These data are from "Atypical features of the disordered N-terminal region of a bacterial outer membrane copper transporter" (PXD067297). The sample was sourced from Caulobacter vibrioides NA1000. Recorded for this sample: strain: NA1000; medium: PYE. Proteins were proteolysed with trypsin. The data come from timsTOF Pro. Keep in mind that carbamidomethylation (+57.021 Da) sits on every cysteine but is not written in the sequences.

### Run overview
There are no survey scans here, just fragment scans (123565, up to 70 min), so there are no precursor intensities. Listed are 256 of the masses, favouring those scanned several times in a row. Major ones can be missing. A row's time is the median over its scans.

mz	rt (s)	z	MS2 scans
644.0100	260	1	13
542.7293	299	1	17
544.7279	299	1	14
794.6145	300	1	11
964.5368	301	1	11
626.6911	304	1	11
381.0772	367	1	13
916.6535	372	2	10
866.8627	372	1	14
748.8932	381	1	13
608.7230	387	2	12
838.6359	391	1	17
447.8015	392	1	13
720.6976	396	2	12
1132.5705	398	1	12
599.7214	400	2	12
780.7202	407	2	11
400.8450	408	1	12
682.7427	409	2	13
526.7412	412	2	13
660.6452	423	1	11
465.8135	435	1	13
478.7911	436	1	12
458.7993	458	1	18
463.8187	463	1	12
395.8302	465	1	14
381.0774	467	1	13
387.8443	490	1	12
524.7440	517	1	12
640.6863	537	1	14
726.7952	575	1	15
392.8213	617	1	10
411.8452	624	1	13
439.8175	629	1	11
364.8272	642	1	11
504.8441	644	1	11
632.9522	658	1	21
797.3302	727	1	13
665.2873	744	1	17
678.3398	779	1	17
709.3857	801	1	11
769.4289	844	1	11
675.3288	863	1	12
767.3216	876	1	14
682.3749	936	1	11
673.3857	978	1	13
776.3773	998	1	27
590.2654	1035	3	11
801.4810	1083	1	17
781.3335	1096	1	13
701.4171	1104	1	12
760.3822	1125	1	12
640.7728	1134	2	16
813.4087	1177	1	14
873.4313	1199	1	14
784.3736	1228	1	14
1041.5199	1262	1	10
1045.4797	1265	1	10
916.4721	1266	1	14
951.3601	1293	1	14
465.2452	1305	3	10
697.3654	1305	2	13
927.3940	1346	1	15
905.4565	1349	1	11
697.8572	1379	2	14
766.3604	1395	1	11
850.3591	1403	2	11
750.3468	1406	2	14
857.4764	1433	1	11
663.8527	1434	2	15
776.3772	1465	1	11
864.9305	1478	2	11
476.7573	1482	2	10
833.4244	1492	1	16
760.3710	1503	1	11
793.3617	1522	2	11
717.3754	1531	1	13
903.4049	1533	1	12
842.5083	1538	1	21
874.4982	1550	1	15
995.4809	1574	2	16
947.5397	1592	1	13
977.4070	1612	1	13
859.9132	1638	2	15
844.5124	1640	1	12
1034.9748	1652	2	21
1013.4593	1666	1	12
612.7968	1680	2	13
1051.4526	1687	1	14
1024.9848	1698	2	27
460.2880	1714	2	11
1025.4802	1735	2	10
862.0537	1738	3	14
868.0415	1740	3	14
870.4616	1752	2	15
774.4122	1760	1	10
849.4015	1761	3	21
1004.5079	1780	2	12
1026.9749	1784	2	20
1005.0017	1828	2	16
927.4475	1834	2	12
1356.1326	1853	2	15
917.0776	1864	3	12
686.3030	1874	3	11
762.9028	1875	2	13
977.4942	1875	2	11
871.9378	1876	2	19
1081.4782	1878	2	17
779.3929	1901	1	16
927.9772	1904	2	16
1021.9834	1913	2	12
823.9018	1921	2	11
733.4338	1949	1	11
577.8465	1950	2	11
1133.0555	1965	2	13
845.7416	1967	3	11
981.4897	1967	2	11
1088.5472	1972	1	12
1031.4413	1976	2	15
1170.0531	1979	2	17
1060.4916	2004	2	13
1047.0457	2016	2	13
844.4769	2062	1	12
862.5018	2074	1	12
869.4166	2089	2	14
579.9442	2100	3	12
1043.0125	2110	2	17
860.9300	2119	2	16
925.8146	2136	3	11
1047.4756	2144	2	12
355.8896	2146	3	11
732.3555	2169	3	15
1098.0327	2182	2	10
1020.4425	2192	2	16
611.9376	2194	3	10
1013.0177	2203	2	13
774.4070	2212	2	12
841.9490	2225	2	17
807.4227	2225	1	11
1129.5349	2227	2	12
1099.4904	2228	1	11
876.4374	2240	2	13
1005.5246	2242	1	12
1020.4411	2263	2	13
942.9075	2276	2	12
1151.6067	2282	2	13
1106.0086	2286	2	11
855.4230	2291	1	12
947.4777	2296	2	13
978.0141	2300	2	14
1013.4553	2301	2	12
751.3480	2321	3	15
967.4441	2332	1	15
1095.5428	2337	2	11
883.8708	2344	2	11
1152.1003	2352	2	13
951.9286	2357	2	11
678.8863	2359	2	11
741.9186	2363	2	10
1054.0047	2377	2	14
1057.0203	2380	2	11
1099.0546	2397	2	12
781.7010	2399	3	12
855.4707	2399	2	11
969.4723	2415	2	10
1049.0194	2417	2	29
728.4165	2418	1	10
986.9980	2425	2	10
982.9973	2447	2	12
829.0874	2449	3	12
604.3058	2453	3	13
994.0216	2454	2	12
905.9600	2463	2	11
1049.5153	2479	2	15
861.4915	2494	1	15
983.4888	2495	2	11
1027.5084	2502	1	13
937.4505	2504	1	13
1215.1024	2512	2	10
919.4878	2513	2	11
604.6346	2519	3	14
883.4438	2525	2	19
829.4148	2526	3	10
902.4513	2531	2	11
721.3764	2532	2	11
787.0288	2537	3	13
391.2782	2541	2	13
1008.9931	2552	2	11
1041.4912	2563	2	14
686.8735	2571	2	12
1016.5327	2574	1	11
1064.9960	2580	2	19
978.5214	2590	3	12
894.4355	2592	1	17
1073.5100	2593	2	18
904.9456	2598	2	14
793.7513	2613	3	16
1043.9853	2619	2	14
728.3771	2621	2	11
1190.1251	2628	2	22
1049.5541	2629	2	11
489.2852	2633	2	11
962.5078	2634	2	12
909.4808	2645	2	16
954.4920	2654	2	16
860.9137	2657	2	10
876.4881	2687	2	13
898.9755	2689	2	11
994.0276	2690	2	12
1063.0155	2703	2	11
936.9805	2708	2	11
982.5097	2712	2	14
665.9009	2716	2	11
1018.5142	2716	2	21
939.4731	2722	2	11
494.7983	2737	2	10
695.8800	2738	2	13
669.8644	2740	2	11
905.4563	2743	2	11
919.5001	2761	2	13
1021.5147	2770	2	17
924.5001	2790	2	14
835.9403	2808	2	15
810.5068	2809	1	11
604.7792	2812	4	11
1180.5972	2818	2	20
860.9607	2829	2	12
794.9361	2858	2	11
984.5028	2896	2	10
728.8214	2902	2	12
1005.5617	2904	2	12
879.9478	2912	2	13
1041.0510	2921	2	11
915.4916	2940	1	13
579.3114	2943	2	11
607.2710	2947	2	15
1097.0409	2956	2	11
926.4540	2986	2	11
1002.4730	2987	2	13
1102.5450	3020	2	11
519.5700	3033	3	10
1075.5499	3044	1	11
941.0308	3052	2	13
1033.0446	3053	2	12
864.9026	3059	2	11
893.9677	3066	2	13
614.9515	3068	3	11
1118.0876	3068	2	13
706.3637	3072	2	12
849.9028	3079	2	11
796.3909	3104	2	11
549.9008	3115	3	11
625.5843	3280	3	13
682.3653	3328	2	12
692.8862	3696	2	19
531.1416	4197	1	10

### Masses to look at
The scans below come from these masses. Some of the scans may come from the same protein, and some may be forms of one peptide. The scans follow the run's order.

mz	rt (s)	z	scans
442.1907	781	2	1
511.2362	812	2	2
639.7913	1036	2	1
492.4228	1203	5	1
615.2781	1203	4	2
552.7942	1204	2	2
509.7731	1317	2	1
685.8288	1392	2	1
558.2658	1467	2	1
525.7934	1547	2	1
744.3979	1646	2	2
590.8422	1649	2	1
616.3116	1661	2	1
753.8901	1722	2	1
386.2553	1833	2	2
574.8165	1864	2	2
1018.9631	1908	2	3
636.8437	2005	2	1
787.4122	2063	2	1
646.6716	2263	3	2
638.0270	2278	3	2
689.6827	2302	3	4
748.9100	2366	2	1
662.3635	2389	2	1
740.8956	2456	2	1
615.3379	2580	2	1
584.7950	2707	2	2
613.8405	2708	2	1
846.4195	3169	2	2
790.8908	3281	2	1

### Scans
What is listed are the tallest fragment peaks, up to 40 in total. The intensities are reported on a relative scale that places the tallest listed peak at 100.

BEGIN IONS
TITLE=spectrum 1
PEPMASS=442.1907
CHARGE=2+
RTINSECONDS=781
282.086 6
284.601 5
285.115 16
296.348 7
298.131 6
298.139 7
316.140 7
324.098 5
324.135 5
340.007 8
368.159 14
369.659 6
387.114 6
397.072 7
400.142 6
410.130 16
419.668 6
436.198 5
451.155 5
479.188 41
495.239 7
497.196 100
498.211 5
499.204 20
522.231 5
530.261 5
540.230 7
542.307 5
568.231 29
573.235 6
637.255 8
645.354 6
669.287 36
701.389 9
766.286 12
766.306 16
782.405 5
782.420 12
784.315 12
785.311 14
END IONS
Candidates:
  VDTAPDHE, confident, 99%
Explained peaks: 285.115 (y_2), 400.142 (y_3), 497.196 (y_4), 568.231 (y_5), 669.287 (y_6), 784.315 (y_7), 479.188 (y_4-H2O), 766.306 (y_7-H2O), 298.139 (b_3-H2O)

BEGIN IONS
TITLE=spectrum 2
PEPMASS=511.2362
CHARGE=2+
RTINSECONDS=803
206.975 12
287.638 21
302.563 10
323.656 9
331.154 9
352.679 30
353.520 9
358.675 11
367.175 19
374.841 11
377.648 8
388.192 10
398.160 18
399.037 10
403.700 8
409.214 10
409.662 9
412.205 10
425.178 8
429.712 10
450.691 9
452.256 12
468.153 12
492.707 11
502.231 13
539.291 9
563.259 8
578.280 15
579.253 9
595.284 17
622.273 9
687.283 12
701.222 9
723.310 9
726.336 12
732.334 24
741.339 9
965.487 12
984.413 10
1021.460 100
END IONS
Candidates:
  ASHEGIHAAE, leaning, 75%
Explained peaks: 726.336 (y_7), 425.178 (b_4), 595.284 (b_6), 732.334 (b_7), 502.231 (prec-H2O²⁺)

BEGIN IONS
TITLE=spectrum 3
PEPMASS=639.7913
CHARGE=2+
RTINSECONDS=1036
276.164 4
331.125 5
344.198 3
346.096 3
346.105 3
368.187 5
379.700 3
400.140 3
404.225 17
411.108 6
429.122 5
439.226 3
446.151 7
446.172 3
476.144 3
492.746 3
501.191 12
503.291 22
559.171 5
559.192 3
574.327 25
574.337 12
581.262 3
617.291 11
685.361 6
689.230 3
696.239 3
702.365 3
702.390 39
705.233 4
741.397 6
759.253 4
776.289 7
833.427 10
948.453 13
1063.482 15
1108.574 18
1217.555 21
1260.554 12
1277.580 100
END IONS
Candidates:
  TNDDMQAVQTR, confident, 99%
Explained peaks: 276.164 (y_2), 404.225 (y_3), 503.291 (y_4), 574.327 (y_5), 702.390 (y_6), 833.427 (y_7), 948.453 (y_8), 1063.482 (y_9), 331.125 (b_3), 446.151 (b_4), 776.289 (b_7), 685.361 (y_6-NH3), 429.122 (b_4-NH3), 759.253 (b_7-NH3), 446.172 (int. DMQA), 476.144 (int. NDDM)

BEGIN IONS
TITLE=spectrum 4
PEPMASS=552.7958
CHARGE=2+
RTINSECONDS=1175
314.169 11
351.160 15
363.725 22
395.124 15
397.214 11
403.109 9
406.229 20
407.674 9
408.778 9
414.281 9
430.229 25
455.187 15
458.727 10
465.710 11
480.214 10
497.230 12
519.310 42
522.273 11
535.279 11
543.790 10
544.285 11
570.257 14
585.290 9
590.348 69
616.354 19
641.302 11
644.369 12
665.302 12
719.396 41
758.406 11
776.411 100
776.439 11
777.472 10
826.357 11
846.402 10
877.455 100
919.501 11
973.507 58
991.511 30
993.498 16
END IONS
Candidates:
  INTGEAISTAK, confident, 99%
Explained peaks: 406.229 (y_4), 519.310 (y_5), 590.348 (y_6), 719.396 (y_7), 776.411 (y_8), 877.455 (y_9), 991.511 (y_10), 758.406 (y_8-H2O), 430.229 (y_9-H2O²⁺), 973.507 (y_10-H2O), 497.230 (b_5-H2O), 543.790 (prec-H2O²⁺), 544.285 (prec-NH3²⁺), 314.169 (int. EAI)

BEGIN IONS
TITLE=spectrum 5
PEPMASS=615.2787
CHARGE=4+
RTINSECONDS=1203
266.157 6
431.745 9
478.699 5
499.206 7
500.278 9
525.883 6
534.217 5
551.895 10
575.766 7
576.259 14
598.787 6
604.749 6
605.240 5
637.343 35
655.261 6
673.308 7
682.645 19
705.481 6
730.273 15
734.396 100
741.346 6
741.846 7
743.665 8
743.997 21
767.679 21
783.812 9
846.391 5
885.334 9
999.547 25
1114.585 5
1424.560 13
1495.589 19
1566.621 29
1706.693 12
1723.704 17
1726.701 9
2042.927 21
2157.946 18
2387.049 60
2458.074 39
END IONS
Candidates:
  ASAADTHDHAHDDDHKPPFFAR, fairly confident, 90%
Explained peaks: 637.343 (y_5), 734.396 (y_6), 431.745 (y_7²⁺), 999.547 (y_8), 500.278 (y_8²⁺), 1114.585 (y_9), 741.346 (y_12²⁺), 2042.927 (y_17), 2157.946 (y_18), 743.665 (y_19³⁺), 2387.049 (y_21), 730.273 (b_14²⁺), 1706.693 (b_16-H2O), 2458.074 (prec), 741.846 (y_12²⁺+i), 743.997 (y_19³⁺+i)

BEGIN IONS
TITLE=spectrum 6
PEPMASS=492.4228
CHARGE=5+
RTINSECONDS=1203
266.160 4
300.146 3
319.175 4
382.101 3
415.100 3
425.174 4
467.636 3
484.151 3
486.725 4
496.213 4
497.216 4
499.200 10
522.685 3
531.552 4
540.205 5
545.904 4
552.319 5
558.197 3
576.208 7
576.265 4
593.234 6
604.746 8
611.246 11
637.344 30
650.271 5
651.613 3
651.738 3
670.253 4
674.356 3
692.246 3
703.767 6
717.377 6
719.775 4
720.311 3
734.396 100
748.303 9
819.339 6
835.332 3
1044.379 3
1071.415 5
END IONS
Candidates:
  ASAADTHDHAHDDDHKPPFFAR, tentative, 60%
Explained peaks: 637.344 (y_5), 319.175 (y_5²⁺), 734.396 (y_6), 717.377 (y_6-NH3), 266.160 (int. HK), 496.213 (int. DDHK)

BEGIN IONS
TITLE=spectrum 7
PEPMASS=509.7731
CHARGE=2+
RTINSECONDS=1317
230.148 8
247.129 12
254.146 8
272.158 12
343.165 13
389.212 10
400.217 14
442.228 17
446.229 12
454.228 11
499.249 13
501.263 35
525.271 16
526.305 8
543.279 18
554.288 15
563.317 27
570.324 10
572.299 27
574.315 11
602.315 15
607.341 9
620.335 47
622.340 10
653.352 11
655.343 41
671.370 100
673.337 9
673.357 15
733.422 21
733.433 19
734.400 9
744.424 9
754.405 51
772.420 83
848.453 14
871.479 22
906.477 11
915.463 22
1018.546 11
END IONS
Candidates:
  TKDGVAVTVE, confident, 99%
Explained peaks: 247.129 (y_2), 230.148 (b_2), 501.263 (b_5), 572.299 (b_6), 671.370 (b_7), 772.420 (b_8), 871.479 (b_9), 554.288 (b_6-H2O), 653.352 (b_7-H2O), 754.405 (b_8-H2O), 744.424 (a_8), 254.146 (int. AVT-H2O), 272.158 (int. AVT), 400.217 (int. KDGV)

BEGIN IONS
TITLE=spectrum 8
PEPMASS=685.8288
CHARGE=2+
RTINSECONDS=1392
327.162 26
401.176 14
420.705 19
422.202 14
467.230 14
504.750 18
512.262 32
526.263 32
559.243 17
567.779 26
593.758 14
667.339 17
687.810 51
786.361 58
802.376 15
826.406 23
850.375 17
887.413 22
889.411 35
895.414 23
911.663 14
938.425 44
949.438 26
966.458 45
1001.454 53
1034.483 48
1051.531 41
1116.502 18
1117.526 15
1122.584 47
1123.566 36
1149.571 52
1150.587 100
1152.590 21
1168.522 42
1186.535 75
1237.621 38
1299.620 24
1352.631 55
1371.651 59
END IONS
Candidates:
  ALANNTTDHLVSD, confident, 99%
Explained peaks: 786.361 (y_7), 887.413 (y_8), 1001.454 (y_9), 1186.535 (y_11), 1299.620 (y_12), 526.263 (b_10²⁺), 1150.587 (b_11), 1237.621 (b_12), 1168.522 (y_11-H2O), 467.230 (b_5-NH3), 1034.483 (b_10-NH3), 401.176 (int. ANNT)

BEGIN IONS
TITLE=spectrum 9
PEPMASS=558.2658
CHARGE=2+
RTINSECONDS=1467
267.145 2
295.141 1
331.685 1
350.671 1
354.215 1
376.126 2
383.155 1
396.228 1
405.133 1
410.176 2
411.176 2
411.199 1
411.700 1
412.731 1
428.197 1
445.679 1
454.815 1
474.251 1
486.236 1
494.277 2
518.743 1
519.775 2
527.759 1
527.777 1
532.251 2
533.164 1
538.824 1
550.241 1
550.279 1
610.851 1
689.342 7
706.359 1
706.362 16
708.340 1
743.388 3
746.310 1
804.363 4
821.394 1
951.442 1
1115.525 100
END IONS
Candidates:
  FFDPDRYR, fairly confident, 90%
Explained peaks: 494.277 (y_3), 706.362 (y_5), 821.394 (y_6), 411.199 (y_6²⁺), 295.141 (b_2), 410.176 (b_3), 689.342 (y_5-NH3), 804.363 (y_6-NH3), 951.442 (y_7-NH3), 267.145 (a_2), 1115.525 (prec), 532.251 (int. PDRY), 411.700 (y_6²⁺+i)

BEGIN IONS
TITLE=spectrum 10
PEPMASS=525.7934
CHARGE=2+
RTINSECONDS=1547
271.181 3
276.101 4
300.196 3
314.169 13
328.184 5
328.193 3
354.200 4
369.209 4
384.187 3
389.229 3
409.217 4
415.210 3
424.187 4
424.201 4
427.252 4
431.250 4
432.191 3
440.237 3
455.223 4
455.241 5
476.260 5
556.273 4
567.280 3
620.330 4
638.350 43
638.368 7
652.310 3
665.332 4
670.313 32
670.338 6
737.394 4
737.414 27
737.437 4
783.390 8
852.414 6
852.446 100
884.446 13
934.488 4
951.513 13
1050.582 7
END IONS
Candidates:
  VVDVISYQK, confident, 98%
Explained peaks: 638.350 (y_5), 737.414 (y_6), 369.209 (y_6²⁺), 852.446 (y_7), 951.513 (y_8), 476.260 (y_8²⁺), 314.169 (b_3), 934.488 (y_8-NH3), 1050.582 (prec), 328.184 (int. DVI), 427.252 (int. VDVI)

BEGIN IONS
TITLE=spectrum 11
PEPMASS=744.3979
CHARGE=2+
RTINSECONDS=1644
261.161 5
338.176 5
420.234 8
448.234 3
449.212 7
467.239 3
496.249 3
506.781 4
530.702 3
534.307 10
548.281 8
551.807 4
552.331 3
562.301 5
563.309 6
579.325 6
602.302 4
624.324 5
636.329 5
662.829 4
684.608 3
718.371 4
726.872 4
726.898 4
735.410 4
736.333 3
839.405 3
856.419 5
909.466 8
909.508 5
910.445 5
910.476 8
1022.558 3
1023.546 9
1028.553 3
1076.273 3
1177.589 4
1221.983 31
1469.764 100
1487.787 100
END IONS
Candidates:
  QLSHLGGYGLSVEK, tentative, 60%
Explained peaks: 909.466 (y_9), 1022.558 (y_10), 579.325 (b_5), 856.419 (b_8), 448.234 (b_4-H2O), 449.212 (b_4-NH3), 562.301 (b_5-NH3), 338.176 (b_7-H2O²⁺), 839.405 (b_8-NH3), 548.281 (b_11-H2O²⁺), 662.829 (b_13-NH3²⁺), 1487.787 (prec), 910.476 (y_9+i)

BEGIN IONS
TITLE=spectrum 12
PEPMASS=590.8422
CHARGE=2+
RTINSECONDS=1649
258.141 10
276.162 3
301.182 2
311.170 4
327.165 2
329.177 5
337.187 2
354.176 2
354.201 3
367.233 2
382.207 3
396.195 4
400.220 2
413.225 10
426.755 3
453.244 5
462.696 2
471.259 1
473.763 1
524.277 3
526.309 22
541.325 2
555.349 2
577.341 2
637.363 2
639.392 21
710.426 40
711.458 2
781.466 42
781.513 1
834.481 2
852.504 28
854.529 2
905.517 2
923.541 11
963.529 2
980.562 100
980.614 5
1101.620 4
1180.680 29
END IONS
Candidates:
  TVGAAAALLHTR, confident, 99%
Explained peaks: 413.225 (y_3), 526.309 (y_4), 639.392 (y_5), 710.426 (y_6), 781.466 (y_7), 852.504 (y_8), 426.755 (y_8²⁺), 923.541 (y_9), 980.562 (y_10), 258.141 (b_3), 329.177 (b_4), 400.220 (b_5), 471.259 (b_6), 905.517 (b_10), 396.195 (y_3-NH3), 963.529 (y_10-NH3), 311.170 (b_4-H2O), 382.207 (b_5-H2O), 453.244 (b_6-H2O), 524.277 (b_7-H2O), 637.363 (b_8-H2O), 1180.680 (prec)

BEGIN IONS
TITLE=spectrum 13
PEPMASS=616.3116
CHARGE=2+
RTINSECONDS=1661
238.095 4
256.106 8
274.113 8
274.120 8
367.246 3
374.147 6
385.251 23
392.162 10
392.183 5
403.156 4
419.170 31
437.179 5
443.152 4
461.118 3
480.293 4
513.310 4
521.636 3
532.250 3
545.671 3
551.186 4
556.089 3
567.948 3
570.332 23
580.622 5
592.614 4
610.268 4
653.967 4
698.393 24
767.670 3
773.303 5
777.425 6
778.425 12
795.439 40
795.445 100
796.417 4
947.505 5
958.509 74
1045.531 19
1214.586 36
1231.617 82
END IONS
Candidates:
  WSYPQGQPLR, confident, 99%
Explained peaks: 385.251 (y_3), 513.310 (y_4), 570.332 (y_5), 698.393 (y_6), 795.445 (y_7), 958.509 (y_8), 1045.531 (y_9), 274.120 (b_2), 437.179 (b_3), 367.246 (y_3-H2O), 778.425 (y_7-NH3), 256.106 (b_2-H2O), 419.170 (b_3-H2O), 1231.617 (prec)

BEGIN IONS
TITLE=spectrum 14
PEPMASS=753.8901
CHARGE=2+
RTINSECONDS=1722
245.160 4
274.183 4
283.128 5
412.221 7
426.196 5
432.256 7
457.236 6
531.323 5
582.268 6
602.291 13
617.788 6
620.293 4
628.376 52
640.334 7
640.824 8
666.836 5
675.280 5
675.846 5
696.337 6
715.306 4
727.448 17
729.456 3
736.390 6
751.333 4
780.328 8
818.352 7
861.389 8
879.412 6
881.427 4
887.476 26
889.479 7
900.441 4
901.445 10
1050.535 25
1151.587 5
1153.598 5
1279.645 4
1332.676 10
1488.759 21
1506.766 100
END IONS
Candidates:
  VGAQTYCVPVSAVR, confident, 99%
Explained peaks: 274.183 (y_2), 432.256 (y_4), 531.323 (y_5), 628.376 (y_6), 727.448 (y_7), 887.476 (y_8), 1050.535 (y_9), 1151.587 (y_10), 1279.645 (y_11), 640.334 (y_11²⁺), 675.846 (y_12²⁺), 457.236 (b_5), 620.293 (b_6), 780.328 (b_7), 879.412 (b_8), 1332.676 (b_13), 666.836 (y_12-H2O²⁺), 602.291 (b_6-H2O), 861.389 (b_8-H2O), 1506.766 (prec)

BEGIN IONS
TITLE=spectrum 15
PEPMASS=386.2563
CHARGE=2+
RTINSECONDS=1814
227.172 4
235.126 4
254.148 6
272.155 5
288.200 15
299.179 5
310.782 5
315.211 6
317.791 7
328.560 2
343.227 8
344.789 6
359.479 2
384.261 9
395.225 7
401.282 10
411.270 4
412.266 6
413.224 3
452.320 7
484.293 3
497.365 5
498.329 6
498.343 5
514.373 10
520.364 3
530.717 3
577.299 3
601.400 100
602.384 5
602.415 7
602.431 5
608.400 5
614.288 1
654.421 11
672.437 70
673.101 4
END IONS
Candidates:
  VASLILR, confident, 99%
Explained peaks: 288.200 (y_2), 401.282 (y_3), 514.373 (y_4), 601.400 (y_5), 672.437 (y_6), 384.261 (y_3-NH3), 654.421 (y_6-H2O)

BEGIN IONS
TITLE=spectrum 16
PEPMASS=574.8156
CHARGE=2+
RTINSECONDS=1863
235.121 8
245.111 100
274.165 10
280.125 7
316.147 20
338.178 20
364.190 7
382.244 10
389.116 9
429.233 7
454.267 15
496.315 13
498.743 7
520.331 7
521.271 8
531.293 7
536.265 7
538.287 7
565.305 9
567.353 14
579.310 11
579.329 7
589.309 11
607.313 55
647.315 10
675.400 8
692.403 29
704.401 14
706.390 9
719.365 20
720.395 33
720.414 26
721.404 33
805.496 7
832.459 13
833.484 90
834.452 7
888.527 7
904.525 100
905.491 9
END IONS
Candidates:
  SIHPTAIIAPE, confident, 99%
Explained peaks: 245.111 (y_2), 316.147 (y_3), 429.233 (y_4), 531.293 (y_10²⁺), 338.178 (b_3), 607.313 (b_6), 720.395 (b_7), 833.484 (b_8), 904.525 (b_9), 589.309 (b_6-H2O), 692.403 (a_7)

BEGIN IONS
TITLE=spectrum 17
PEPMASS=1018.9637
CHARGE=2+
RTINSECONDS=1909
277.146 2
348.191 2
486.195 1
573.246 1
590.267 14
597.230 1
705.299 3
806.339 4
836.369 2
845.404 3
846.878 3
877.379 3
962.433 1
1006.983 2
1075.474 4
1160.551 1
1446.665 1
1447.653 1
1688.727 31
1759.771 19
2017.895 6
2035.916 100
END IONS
Candidates: unassigned

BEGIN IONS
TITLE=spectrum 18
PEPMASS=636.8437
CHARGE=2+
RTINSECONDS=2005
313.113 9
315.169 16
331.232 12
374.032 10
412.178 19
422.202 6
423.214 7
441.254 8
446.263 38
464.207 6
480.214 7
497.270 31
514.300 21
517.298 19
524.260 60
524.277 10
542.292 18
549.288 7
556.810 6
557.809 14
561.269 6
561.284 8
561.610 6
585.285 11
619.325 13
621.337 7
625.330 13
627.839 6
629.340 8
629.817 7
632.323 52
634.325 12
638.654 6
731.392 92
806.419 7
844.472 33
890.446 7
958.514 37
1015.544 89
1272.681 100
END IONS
Candidates:
  TGVGNLVDADLAK, confident, 99%
Explained peaks: 331.232 (y_3), 446.263 (y_4), 517.298 (y_5), 632.323 (y_6), 731.392 (y_7), 844.472 (y_8), 958.514 (y_9), 1015.544 (y_10), 557.809 (y_11²⁺), 315.169 (b_4), 542.292 (b_6), 549.288 (y_11-NH3²⁺), 412.178 (b_5-NH3), 524.277 (b_6-H2O), 514.300 (a_6), 627.839 (prec-H2O²⁺), 1272.681 (prec)

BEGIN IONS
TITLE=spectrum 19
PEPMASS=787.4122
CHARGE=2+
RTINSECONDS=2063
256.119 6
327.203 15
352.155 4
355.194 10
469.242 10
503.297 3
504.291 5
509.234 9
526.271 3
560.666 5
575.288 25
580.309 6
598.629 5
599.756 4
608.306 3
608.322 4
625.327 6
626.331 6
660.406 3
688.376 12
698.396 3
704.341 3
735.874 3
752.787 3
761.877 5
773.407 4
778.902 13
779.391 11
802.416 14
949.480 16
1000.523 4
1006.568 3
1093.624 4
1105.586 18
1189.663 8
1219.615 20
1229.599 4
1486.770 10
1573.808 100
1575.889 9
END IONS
Candidates:
  SPAVNGVFNLGSGQAR, fairly confident, 90%
Explained peaks: 575.288 (y_6), 688.376 (y_7), 802.416 (y_8), 949.480 (y_9), 1105.586 (y_11), 1219.615 (y_12), 1486.770 (y_15), 355.194 (b_4), 469.242 (b_5), 526.271 (b_6), 625.327 (b_7), 509.234 (b_6-NH3), 608.306 (b_7-NH3), 327.203 (a_4), 778.902 (prec-NH3²⁺), 1573.808 (prec)

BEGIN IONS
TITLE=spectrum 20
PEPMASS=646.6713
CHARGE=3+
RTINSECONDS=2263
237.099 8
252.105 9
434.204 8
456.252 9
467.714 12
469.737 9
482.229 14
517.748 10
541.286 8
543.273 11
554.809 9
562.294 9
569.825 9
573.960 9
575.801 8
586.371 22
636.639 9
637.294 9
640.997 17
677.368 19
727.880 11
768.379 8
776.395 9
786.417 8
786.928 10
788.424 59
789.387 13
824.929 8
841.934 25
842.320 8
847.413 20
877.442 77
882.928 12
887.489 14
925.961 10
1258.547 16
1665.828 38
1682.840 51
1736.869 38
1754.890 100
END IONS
Candidates:
  ALANNTTDHLVSDINALR, fairly confident, 90%
Explained peaks: 586.371 (y_5), 788.424 (y_7), 887.489 (y_8), 677.368 (y_12²⁺), 727.880 (y_13²⁺), 1682.840 (y_15), 841.934 (y_15²⁺), 877.442 (y_16²⁺), 575.801 (b_11²⁺), 456.252 (y_4-NH3), 776.395 (y_14-NH3²⁺), 1665.828 (y_15-NH3), 1736.869 (y_16-NH3), 517.748 (b_10-NH3²⁺), 640.997 (prec-NH3³⁺)

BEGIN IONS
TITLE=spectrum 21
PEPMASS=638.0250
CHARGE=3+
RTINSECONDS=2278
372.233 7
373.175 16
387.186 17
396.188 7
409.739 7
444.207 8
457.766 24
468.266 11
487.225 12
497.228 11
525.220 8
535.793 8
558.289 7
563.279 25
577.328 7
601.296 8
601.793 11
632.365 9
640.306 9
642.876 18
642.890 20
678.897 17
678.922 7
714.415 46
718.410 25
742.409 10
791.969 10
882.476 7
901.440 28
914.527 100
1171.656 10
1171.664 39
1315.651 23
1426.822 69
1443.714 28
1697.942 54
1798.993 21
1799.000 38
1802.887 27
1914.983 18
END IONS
Candidates:
  ITDGVAALTGVPVHIVHGR, confident, 99%
Explained peaks: 468.266 (y_4), 718.410 (y_6), 914.527 (y_8), 457.766 (y_8²⁺), 1171.664 (y_11), 642.876 (y_12²⁺), 1426.822 (y_14), 791.969 (y_16²⁺), 1697.942 (y_17), 1798.993 (y_18), 387.186 (b_4), 577.328 (y_11-H2O²⁺)

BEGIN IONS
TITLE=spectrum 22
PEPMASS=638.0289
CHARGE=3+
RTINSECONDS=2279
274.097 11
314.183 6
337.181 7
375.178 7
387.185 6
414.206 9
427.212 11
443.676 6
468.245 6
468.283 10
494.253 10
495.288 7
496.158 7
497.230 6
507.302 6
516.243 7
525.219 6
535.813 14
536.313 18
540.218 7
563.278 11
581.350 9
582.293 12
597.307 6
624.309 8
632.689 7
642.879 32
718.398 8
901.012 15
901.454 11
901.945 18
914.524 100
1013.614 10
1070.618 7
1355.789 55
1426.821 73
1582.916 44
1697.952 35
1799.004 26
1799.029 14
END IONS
Same precursor as scan 21 and at about the same time. The peaks in common include scan 21's b_4, y_8, y_12²⁺, y_14, y_17 and y_18.
Candidates:
  ITDGVAALTGVPVHIVHGR, confident, 99%
Explained peaks: 581.350 (y_5), 914.524 (y_8), 507.302 (y_9²⁺), 1070.618 (y_10), 535.813 (y_10²⁺), 642.879 (y_12²⁺), 1355.789 (y_13), 1426.821 (y_14), 1582.916 (y_16), 1697.952 (y_17), 1799.004 (y_18), 387.185 (b_4), 468.245 (b_5-H2O)

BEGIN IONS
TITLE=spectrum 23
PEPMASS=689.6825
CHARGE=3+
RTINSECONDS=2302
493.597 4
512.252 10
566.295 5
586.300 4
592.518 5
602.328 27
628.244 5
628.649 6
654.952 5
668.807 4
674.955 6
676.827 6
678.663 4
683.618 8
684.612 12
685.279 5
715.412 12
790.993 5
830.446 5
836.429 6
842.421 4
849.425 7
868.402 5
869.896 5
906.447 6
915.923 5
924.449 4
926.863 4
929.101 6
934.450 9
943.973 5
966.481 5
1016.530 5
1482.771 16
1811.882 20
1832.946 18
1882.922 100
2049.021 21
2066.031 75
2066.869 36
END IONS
Against scan 20, the neutral mass is about 129.03 Da heavier. Shifted by that mass, divided by the ion's charge: scan 20's y_5 to 715.412 (y_6 here), y_8 to 1016.530 (y_9 here), y_15 to 1811.882 (y_16 here), y_15²⁺ to 906.447 (y_16²⁺ here).
Candidates:
  ALANNTTDHLVSDINALRE, fairly confident, 90%
Explained peaks: 602.328 (y_5), 715.412 (y_6), 830.446 (y_7), 1016.530 (y_9), 1482.771 (y_13), 849.425 (y_15²⁺), 1811.882 (y_16), 906.447 (y_16²⁺), 1882.922 (y_17), 676.827 (b_13²⁺)

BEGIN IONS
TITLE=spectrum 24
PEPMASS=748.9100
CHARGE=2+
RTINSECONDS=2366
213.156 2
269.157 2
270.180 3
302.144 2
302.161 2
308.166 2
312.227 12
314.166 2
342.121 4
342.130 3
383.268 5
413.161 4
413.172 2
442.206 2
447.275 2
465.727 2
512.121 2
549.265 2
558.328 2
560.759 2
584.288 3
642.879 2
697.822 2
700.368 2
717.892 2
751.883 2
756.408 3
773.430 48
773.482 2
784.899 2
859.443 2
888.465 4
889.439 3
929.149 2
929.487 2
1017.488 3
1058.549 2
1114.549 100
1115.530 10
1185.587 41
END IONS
Candidates:
  VLVAPEDPPSVFAR, fairly confident, 90%
Explained peaks: 773.430 (y_7), 888.465 (y_8), 1017.488 (y_9), 1114.549 (y_10), 1185.587 (y_11), 213.156 (b_2), 312.227 (b_3), 383.268 (b_4), 756.408 (y_7-NH3), 549.265 (y_10-NH3²⁺), 584.288 (y_11-H2O²⁺), 342.130 (int. PED)

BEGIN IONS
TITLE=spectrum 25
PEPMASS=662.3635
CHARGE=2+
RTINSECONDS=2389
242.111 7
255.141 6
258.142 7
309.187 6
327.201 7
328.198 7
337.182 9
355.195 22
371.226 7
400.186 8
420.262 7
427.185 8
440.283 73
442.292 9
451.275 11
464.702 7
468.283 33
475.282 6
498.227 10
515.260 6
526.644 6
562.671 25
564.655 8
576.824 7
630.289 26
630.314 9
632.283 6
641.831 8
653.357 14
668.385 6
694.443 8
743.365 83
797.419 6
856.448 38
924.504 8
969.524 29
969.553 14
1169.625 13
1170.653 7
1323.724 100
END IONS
Candidates:
  PGSLLILDDQPR, confident, 99%
Explained peaks: 515.260 (y_4), 630.289 (y_5), 743.365 (y_6), 856.448 (y_7), 969.524 (y_8), 1169.625 (y_10), 242.111 (b_3), 355.195 (b_4), 468.283 (b_5), 694.443 (b_7), 924.504 (b_9), 255.141 (y_2-NH3), 498.227 (y_4-NH3), 576.824 (y_10-NH3²⁺), 337.182 (b_4-H2O), 327.201 (a_4), 440.283 (a_5), 653.357 (prec-H2O²⁺), 1323.724 (prec), 258.142 (int. GSL), 371.226 (int. GSLL)

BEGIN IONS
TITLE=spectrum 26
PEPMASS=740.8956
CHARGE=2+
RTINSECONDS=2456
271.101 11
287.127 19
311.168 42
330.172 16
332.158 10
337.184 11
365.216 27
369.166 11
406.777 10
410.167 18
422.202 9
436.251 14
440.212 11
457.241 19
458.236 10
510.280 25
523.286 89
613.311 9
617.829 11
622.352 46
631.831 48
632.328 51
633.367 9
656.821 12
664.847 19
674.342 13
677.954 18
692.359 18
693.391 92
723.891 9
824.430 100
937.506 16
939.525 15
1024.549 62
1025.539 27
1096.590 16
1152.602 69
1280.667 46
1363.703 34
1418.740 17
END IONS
Candidates:
  VTQGASLMAVSAFAK, confident, 99%
Explained peaks: 365.216 (y_3), 436.251 (y_4), 523.286 (y_5), 622.352 (y_6), 693.391 (y_7), 824.430 (y_8), 937.506 (y_9), 1024.549 (y_10), 1152.602 (y_12), 1280.667 (y_13), 457.241 (b_5), 631.831 (y_13-H2O²⁺), 632.328 (y_13-NH3²⁺), 1363.703 (y_14-H2O), 311.168 (b_3-H2O), 440.212 (b_5-NH3)

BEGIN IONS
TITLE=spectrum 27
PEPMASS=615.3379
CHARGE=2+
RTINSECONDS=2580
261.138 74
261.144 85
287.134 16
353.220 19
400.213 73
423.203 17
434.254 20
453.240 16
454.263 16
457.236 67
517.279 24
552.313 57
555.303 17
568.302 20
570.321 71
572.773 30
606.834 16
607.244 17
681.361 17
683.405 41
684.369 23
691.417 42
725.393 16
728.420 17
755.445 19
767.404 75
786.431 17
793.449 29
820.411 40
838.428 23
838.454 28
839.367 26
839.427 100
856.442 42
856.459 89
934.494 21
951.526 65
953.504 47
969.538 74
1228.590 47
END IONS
Candidates:
  ASQLGLNTAIIE, confident, 99%
Explained peaks: 261.144 (y_2), 287.134 (b_3), 400.213 (b_4), 457.236 (b_5), 570.321 (b_6), 684.369 (b_7), 856.459 (b_9), 969.538 (b_10), 552.313 (b_6-H2O), 767.404 (b_8-H2O), 838.454 (b_9-H2O), 839.427 (b_9-NH3), 951.526 (b_10-H2O), 606.834 (prec-NH3²⁺)

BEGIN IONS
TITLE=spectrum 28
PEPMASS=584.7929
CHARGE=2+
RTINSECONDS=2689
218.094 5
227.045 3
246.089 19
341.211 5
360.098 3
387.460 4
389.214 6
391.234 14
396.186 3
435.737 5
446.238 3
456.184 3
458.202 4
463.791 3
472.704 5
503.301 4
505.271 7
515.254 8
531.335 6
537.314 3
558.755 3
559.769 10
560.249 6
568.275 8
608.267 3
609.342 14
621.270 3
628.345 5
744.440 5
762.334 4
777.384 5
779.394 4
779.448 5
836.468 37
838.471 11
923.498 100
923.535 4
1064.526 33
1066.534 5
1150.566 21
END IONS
Candidates:
  NMSGGIAFLMK, confident, 99%
Explained peaks: 391.234 (y_3), 609.342 (y_5), 779.448 (y_7), 836.468 (y_8), 923.498 (y_9), 246.089 (b_2), 560.249 (b_6), 218.094 (a_2)

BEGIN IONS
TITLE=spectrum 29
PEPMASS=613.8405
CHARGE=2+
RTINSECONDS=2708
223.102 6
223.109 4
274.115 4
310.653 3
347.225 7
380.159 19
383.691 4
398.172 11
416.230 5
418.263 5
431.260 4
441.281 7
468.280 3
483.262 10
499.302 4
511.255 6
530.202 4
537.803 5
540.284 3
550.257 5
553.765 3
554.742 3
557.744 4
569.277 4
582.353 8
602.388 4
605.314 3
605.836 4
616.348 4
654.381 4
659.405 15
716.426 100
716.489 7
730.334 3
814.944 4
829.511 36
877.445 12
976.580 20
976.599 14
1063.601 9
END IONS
Candidates:
  YSFIGGLAAVTK, confident, 99%
Explained peaks: 347.225 (y_3), 418.263 (y_4), 602.388 (y_6), 659.405 (y_7), 716.426 (y_8), 829.511 (y_9), 976.580 (y_10), 1063.601 (y_11), 398.172 (b_3), 511.255 (b_4), 380.159 (b_3-H2O), 550.257 (b_5-H2O), 223.109 (a_2)

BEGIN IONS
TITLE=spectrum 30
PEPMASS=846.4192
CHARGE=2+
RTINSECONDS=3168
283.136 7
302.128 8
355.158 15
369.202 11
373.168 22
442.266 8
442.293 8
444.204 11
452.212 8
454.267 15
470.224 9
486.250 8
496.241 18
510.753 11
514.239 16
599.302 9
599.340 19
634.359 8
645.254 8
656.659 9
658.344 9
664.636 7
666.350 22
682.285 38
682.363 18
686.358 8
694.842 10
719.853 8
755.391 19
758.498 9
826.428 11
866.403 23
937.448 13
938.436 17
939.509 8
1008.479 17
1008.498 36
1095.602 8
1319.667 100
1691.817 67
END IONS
Candidates:
  AVSDPTLAALASDMMAK, fairly confident, 90%
Explained peaks: 682.285 (y_6), 866.403 (y_8), 937.448 (y_9), 1008.479 (y_10), 1319.667 (y_13), 373.168 (b_4), 470.224 (b_5), 755.391 (b_8), 826.428 (b_9), 939.509 (b_10), 355.158 (b_4-H2O), 452.212 (b_5-H2O), 666.350 (b_7-H2O), 1691.817 (prec), 454.267 (int. PTLAA)

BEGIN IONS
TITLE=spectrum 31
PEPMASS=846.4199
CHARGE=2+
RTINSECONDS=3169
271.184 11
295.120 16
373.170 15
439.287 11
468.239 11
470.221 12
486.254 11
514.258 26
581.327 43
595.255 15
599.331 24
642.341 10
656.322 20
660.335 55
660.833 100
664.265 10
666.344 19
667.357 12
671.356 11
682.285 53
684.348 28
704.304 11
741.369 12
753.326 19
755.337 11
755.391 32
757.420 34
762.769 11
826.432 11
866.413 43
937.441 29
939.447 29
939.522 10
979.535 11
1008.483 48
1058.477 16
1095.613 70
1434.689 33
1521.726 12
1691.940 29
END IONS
The same precursor as scan 30 and at about the same time. Shared peaks include that scan's b_5, b_8, b_9, b_10, y_6, y_8, y_9 and y_10.
Candidates:
  AVSDPTLAALASDMMAK, confident, 99%
Explained peaks: 595.255 (y_5), 682.285 (y_6), 753.326 (y_7), 866.413 (y_8), 937.441 (y_9), 1008.483 (y_10), 660.335 (y_13²⁺), 1434.689 (y_14), 1521.726 (y_15), 373.170 (b_4), 470.221 (b_5), 684.348 (b_7), 755.391 (b_8), 826.432 (b_9), 939.522 (b_10), 666.344 (b_7-H2O)

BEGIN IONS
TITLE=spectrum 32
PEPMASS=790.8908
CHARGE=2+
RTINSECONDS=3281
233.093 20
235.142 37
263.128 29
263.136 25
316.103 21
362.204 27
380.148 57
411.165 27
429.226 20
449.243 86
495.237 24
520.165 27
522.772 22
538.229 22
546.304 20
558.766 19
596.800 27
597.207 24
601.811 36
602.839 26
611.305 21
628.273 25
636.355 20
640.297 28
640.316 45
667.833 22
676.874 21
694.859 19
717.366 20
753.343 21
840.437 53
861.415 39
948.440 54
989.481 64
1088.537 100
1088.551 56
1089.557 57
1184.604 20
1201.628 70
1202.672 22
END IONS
Candidates:
  YVVSPSPMQVLMTE, confident, 99%
Explained peaks: 380.148 (y_3), 948.440 (y_8), 263.136 (b_2), 362.204 (b_3), 449.243 (b_4), 861.415 (b_8), 989.481 (b_9), 1088.551 (b_10), 1201.628 (b_11), 1184.604 (b_11-NH3), 235.142 (a_2), 1089.557 (b_10+i)

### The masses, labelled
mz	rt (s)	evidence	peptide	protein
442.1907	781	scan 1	VDTAPDHE	Proline iminopeptidase (A0A0H3C8E6)
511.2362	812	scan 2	ASHEGIHAAE (uncertain)	Dihydrolipoyl dehydrogenase (A0A0H3C955), if the peptide is right
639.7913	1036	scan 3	TNDDMQAVQTR	fljJ
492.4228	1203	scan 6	ASAADTHDHAHDDDHKPPFFAR (uncertain)	coxA, if the peptide is right
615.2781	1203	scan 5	ASAADTHDHAHDDDHKPPFFAR	coxA
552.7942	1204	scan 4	INTGEAISTAK	fljJ
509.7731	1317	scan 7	TKDGVAVTVE	Dihydrolipoyl dehydrogenase (A0A0H3C955)
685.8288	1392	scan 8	ALANNTTDHLVSD	Proline iminopeptidase (A0A0H3C8E6)
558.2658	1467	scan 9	FFDPDRYR	Proline iminopeptidase (A0A0H3C8E6)
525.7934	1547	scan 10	VVDVISYQK	hfaB
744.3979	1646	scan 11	QLSHLGGYGLSVEK (uncertain)	Dihydrolipoyl dehydrogenase (A0A0H3C955), if the peptide is right
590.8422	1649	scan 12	TVGAAAALLHTR	CBS domain containing protein (A0A0H3CBA0)
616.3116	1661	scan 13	WSYPQGQPLR	Proline iminopeptidase (A0A0H3C8E6)
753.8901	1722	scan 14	VGAQTYCVPVSAVR	Chemotaxis protein cheW (A0A0H3CCB8)
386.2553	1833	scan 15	VASLILR	Proline iminopeptidase (A0A0H3C8E6)
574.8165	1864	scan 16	SIHPTAIIAPE	lpxA
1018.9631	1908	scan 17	not assigned	-
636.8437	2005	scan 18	TGVGNLVDADLAK	fljJ
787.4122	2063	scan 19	SPAVNGVFNLGSGQAR	hldD
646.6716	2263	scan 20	ALANNTTDHLVSDINALR	Proline iminopeptidase (A0A0H3C8E6)
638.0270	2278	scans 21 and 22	ITDGVAALTGVPVHIVHGR	Proline iminopeptidase (A0A0H3C8E6)
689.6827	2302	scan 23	ALANNTTDHLVSDINALRE	Proline iminopeptidase (A0A0H3C8E6)
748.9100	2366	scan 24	VLVAPEDPPSVFAR	D-mannonate oxidoreductase (A0A0H3C9R1)
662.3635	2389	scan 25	PGSLLILDDQPR	Mth938-like membrane protein (A0A0H3C8W3)
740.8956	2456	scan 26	VTQGASLMAVSAFAK	hfaB
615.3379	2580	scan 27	ASQLGLNTAIIE	Dihydrolipoyl dehydrogenase (A0A0H3C955)
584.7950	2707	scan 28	NMSGGIAFLMK	Dihydrolipoyl dehydrogenase (A0A0H3C955)
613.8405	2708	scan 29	YSFIGGLAAVTK	lpxA
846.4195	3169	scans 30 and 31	AVSDPTLAALASDMMAK	D-mannonate oxidoreductase (A0A0H3C9R1)
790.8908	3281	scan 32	YVVSPSPMQVLMTE	11-cis retinol dehydrogenase (A0A0H3CB30)

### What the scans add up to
- Scans 1, 8, 9, 13, 15, 20, 21, 22 and 23: 8 peptides of Proline iminopeptidase (CCNA_01567, A0A0H3C8E6). These scans cover residues 16-25, 31-38, 70-77, 101-119, 150-156 and 288-306 of its 361 residues.
- Scans 3, 4 and 18: 3 peptides of Flagellin FljJ (fljJ, P02969). These scans cover residues 21-42 and 228-240 of its 276 residues.
- Scans 7, 27 and 28: 3 peptides of Dihydrolipoyl dehydrogenase (CCNA_01805, A0A0H3C955). These scans cover residues 23-34, 93-103 and 248-257 of its 466 residues. Scans 2 and 11 may belong here too.
- Scans 10 and 26: 2 peptides of Putative transcription activator protein HfaB (hfaB, P27343). These scans cover residues 91-105 and 215-223 of its 337 residues.
- Scans 16 and 29: 2 peptides of Acyl-[acyl-carrier-protein]--UDP-N-acetylglucosamine O-acyltransferase (lpxA, B8GWR1). These scans cover residues 2-12 and 163-174 of its 263 residues.
- Scans 24, 30 and 31: 2 peptides of D-mannonate oxidoreductase (CCNA_01554, A0A0H3C9R1). These scans cover residues 109-122 and 324-340 of its 482 residues.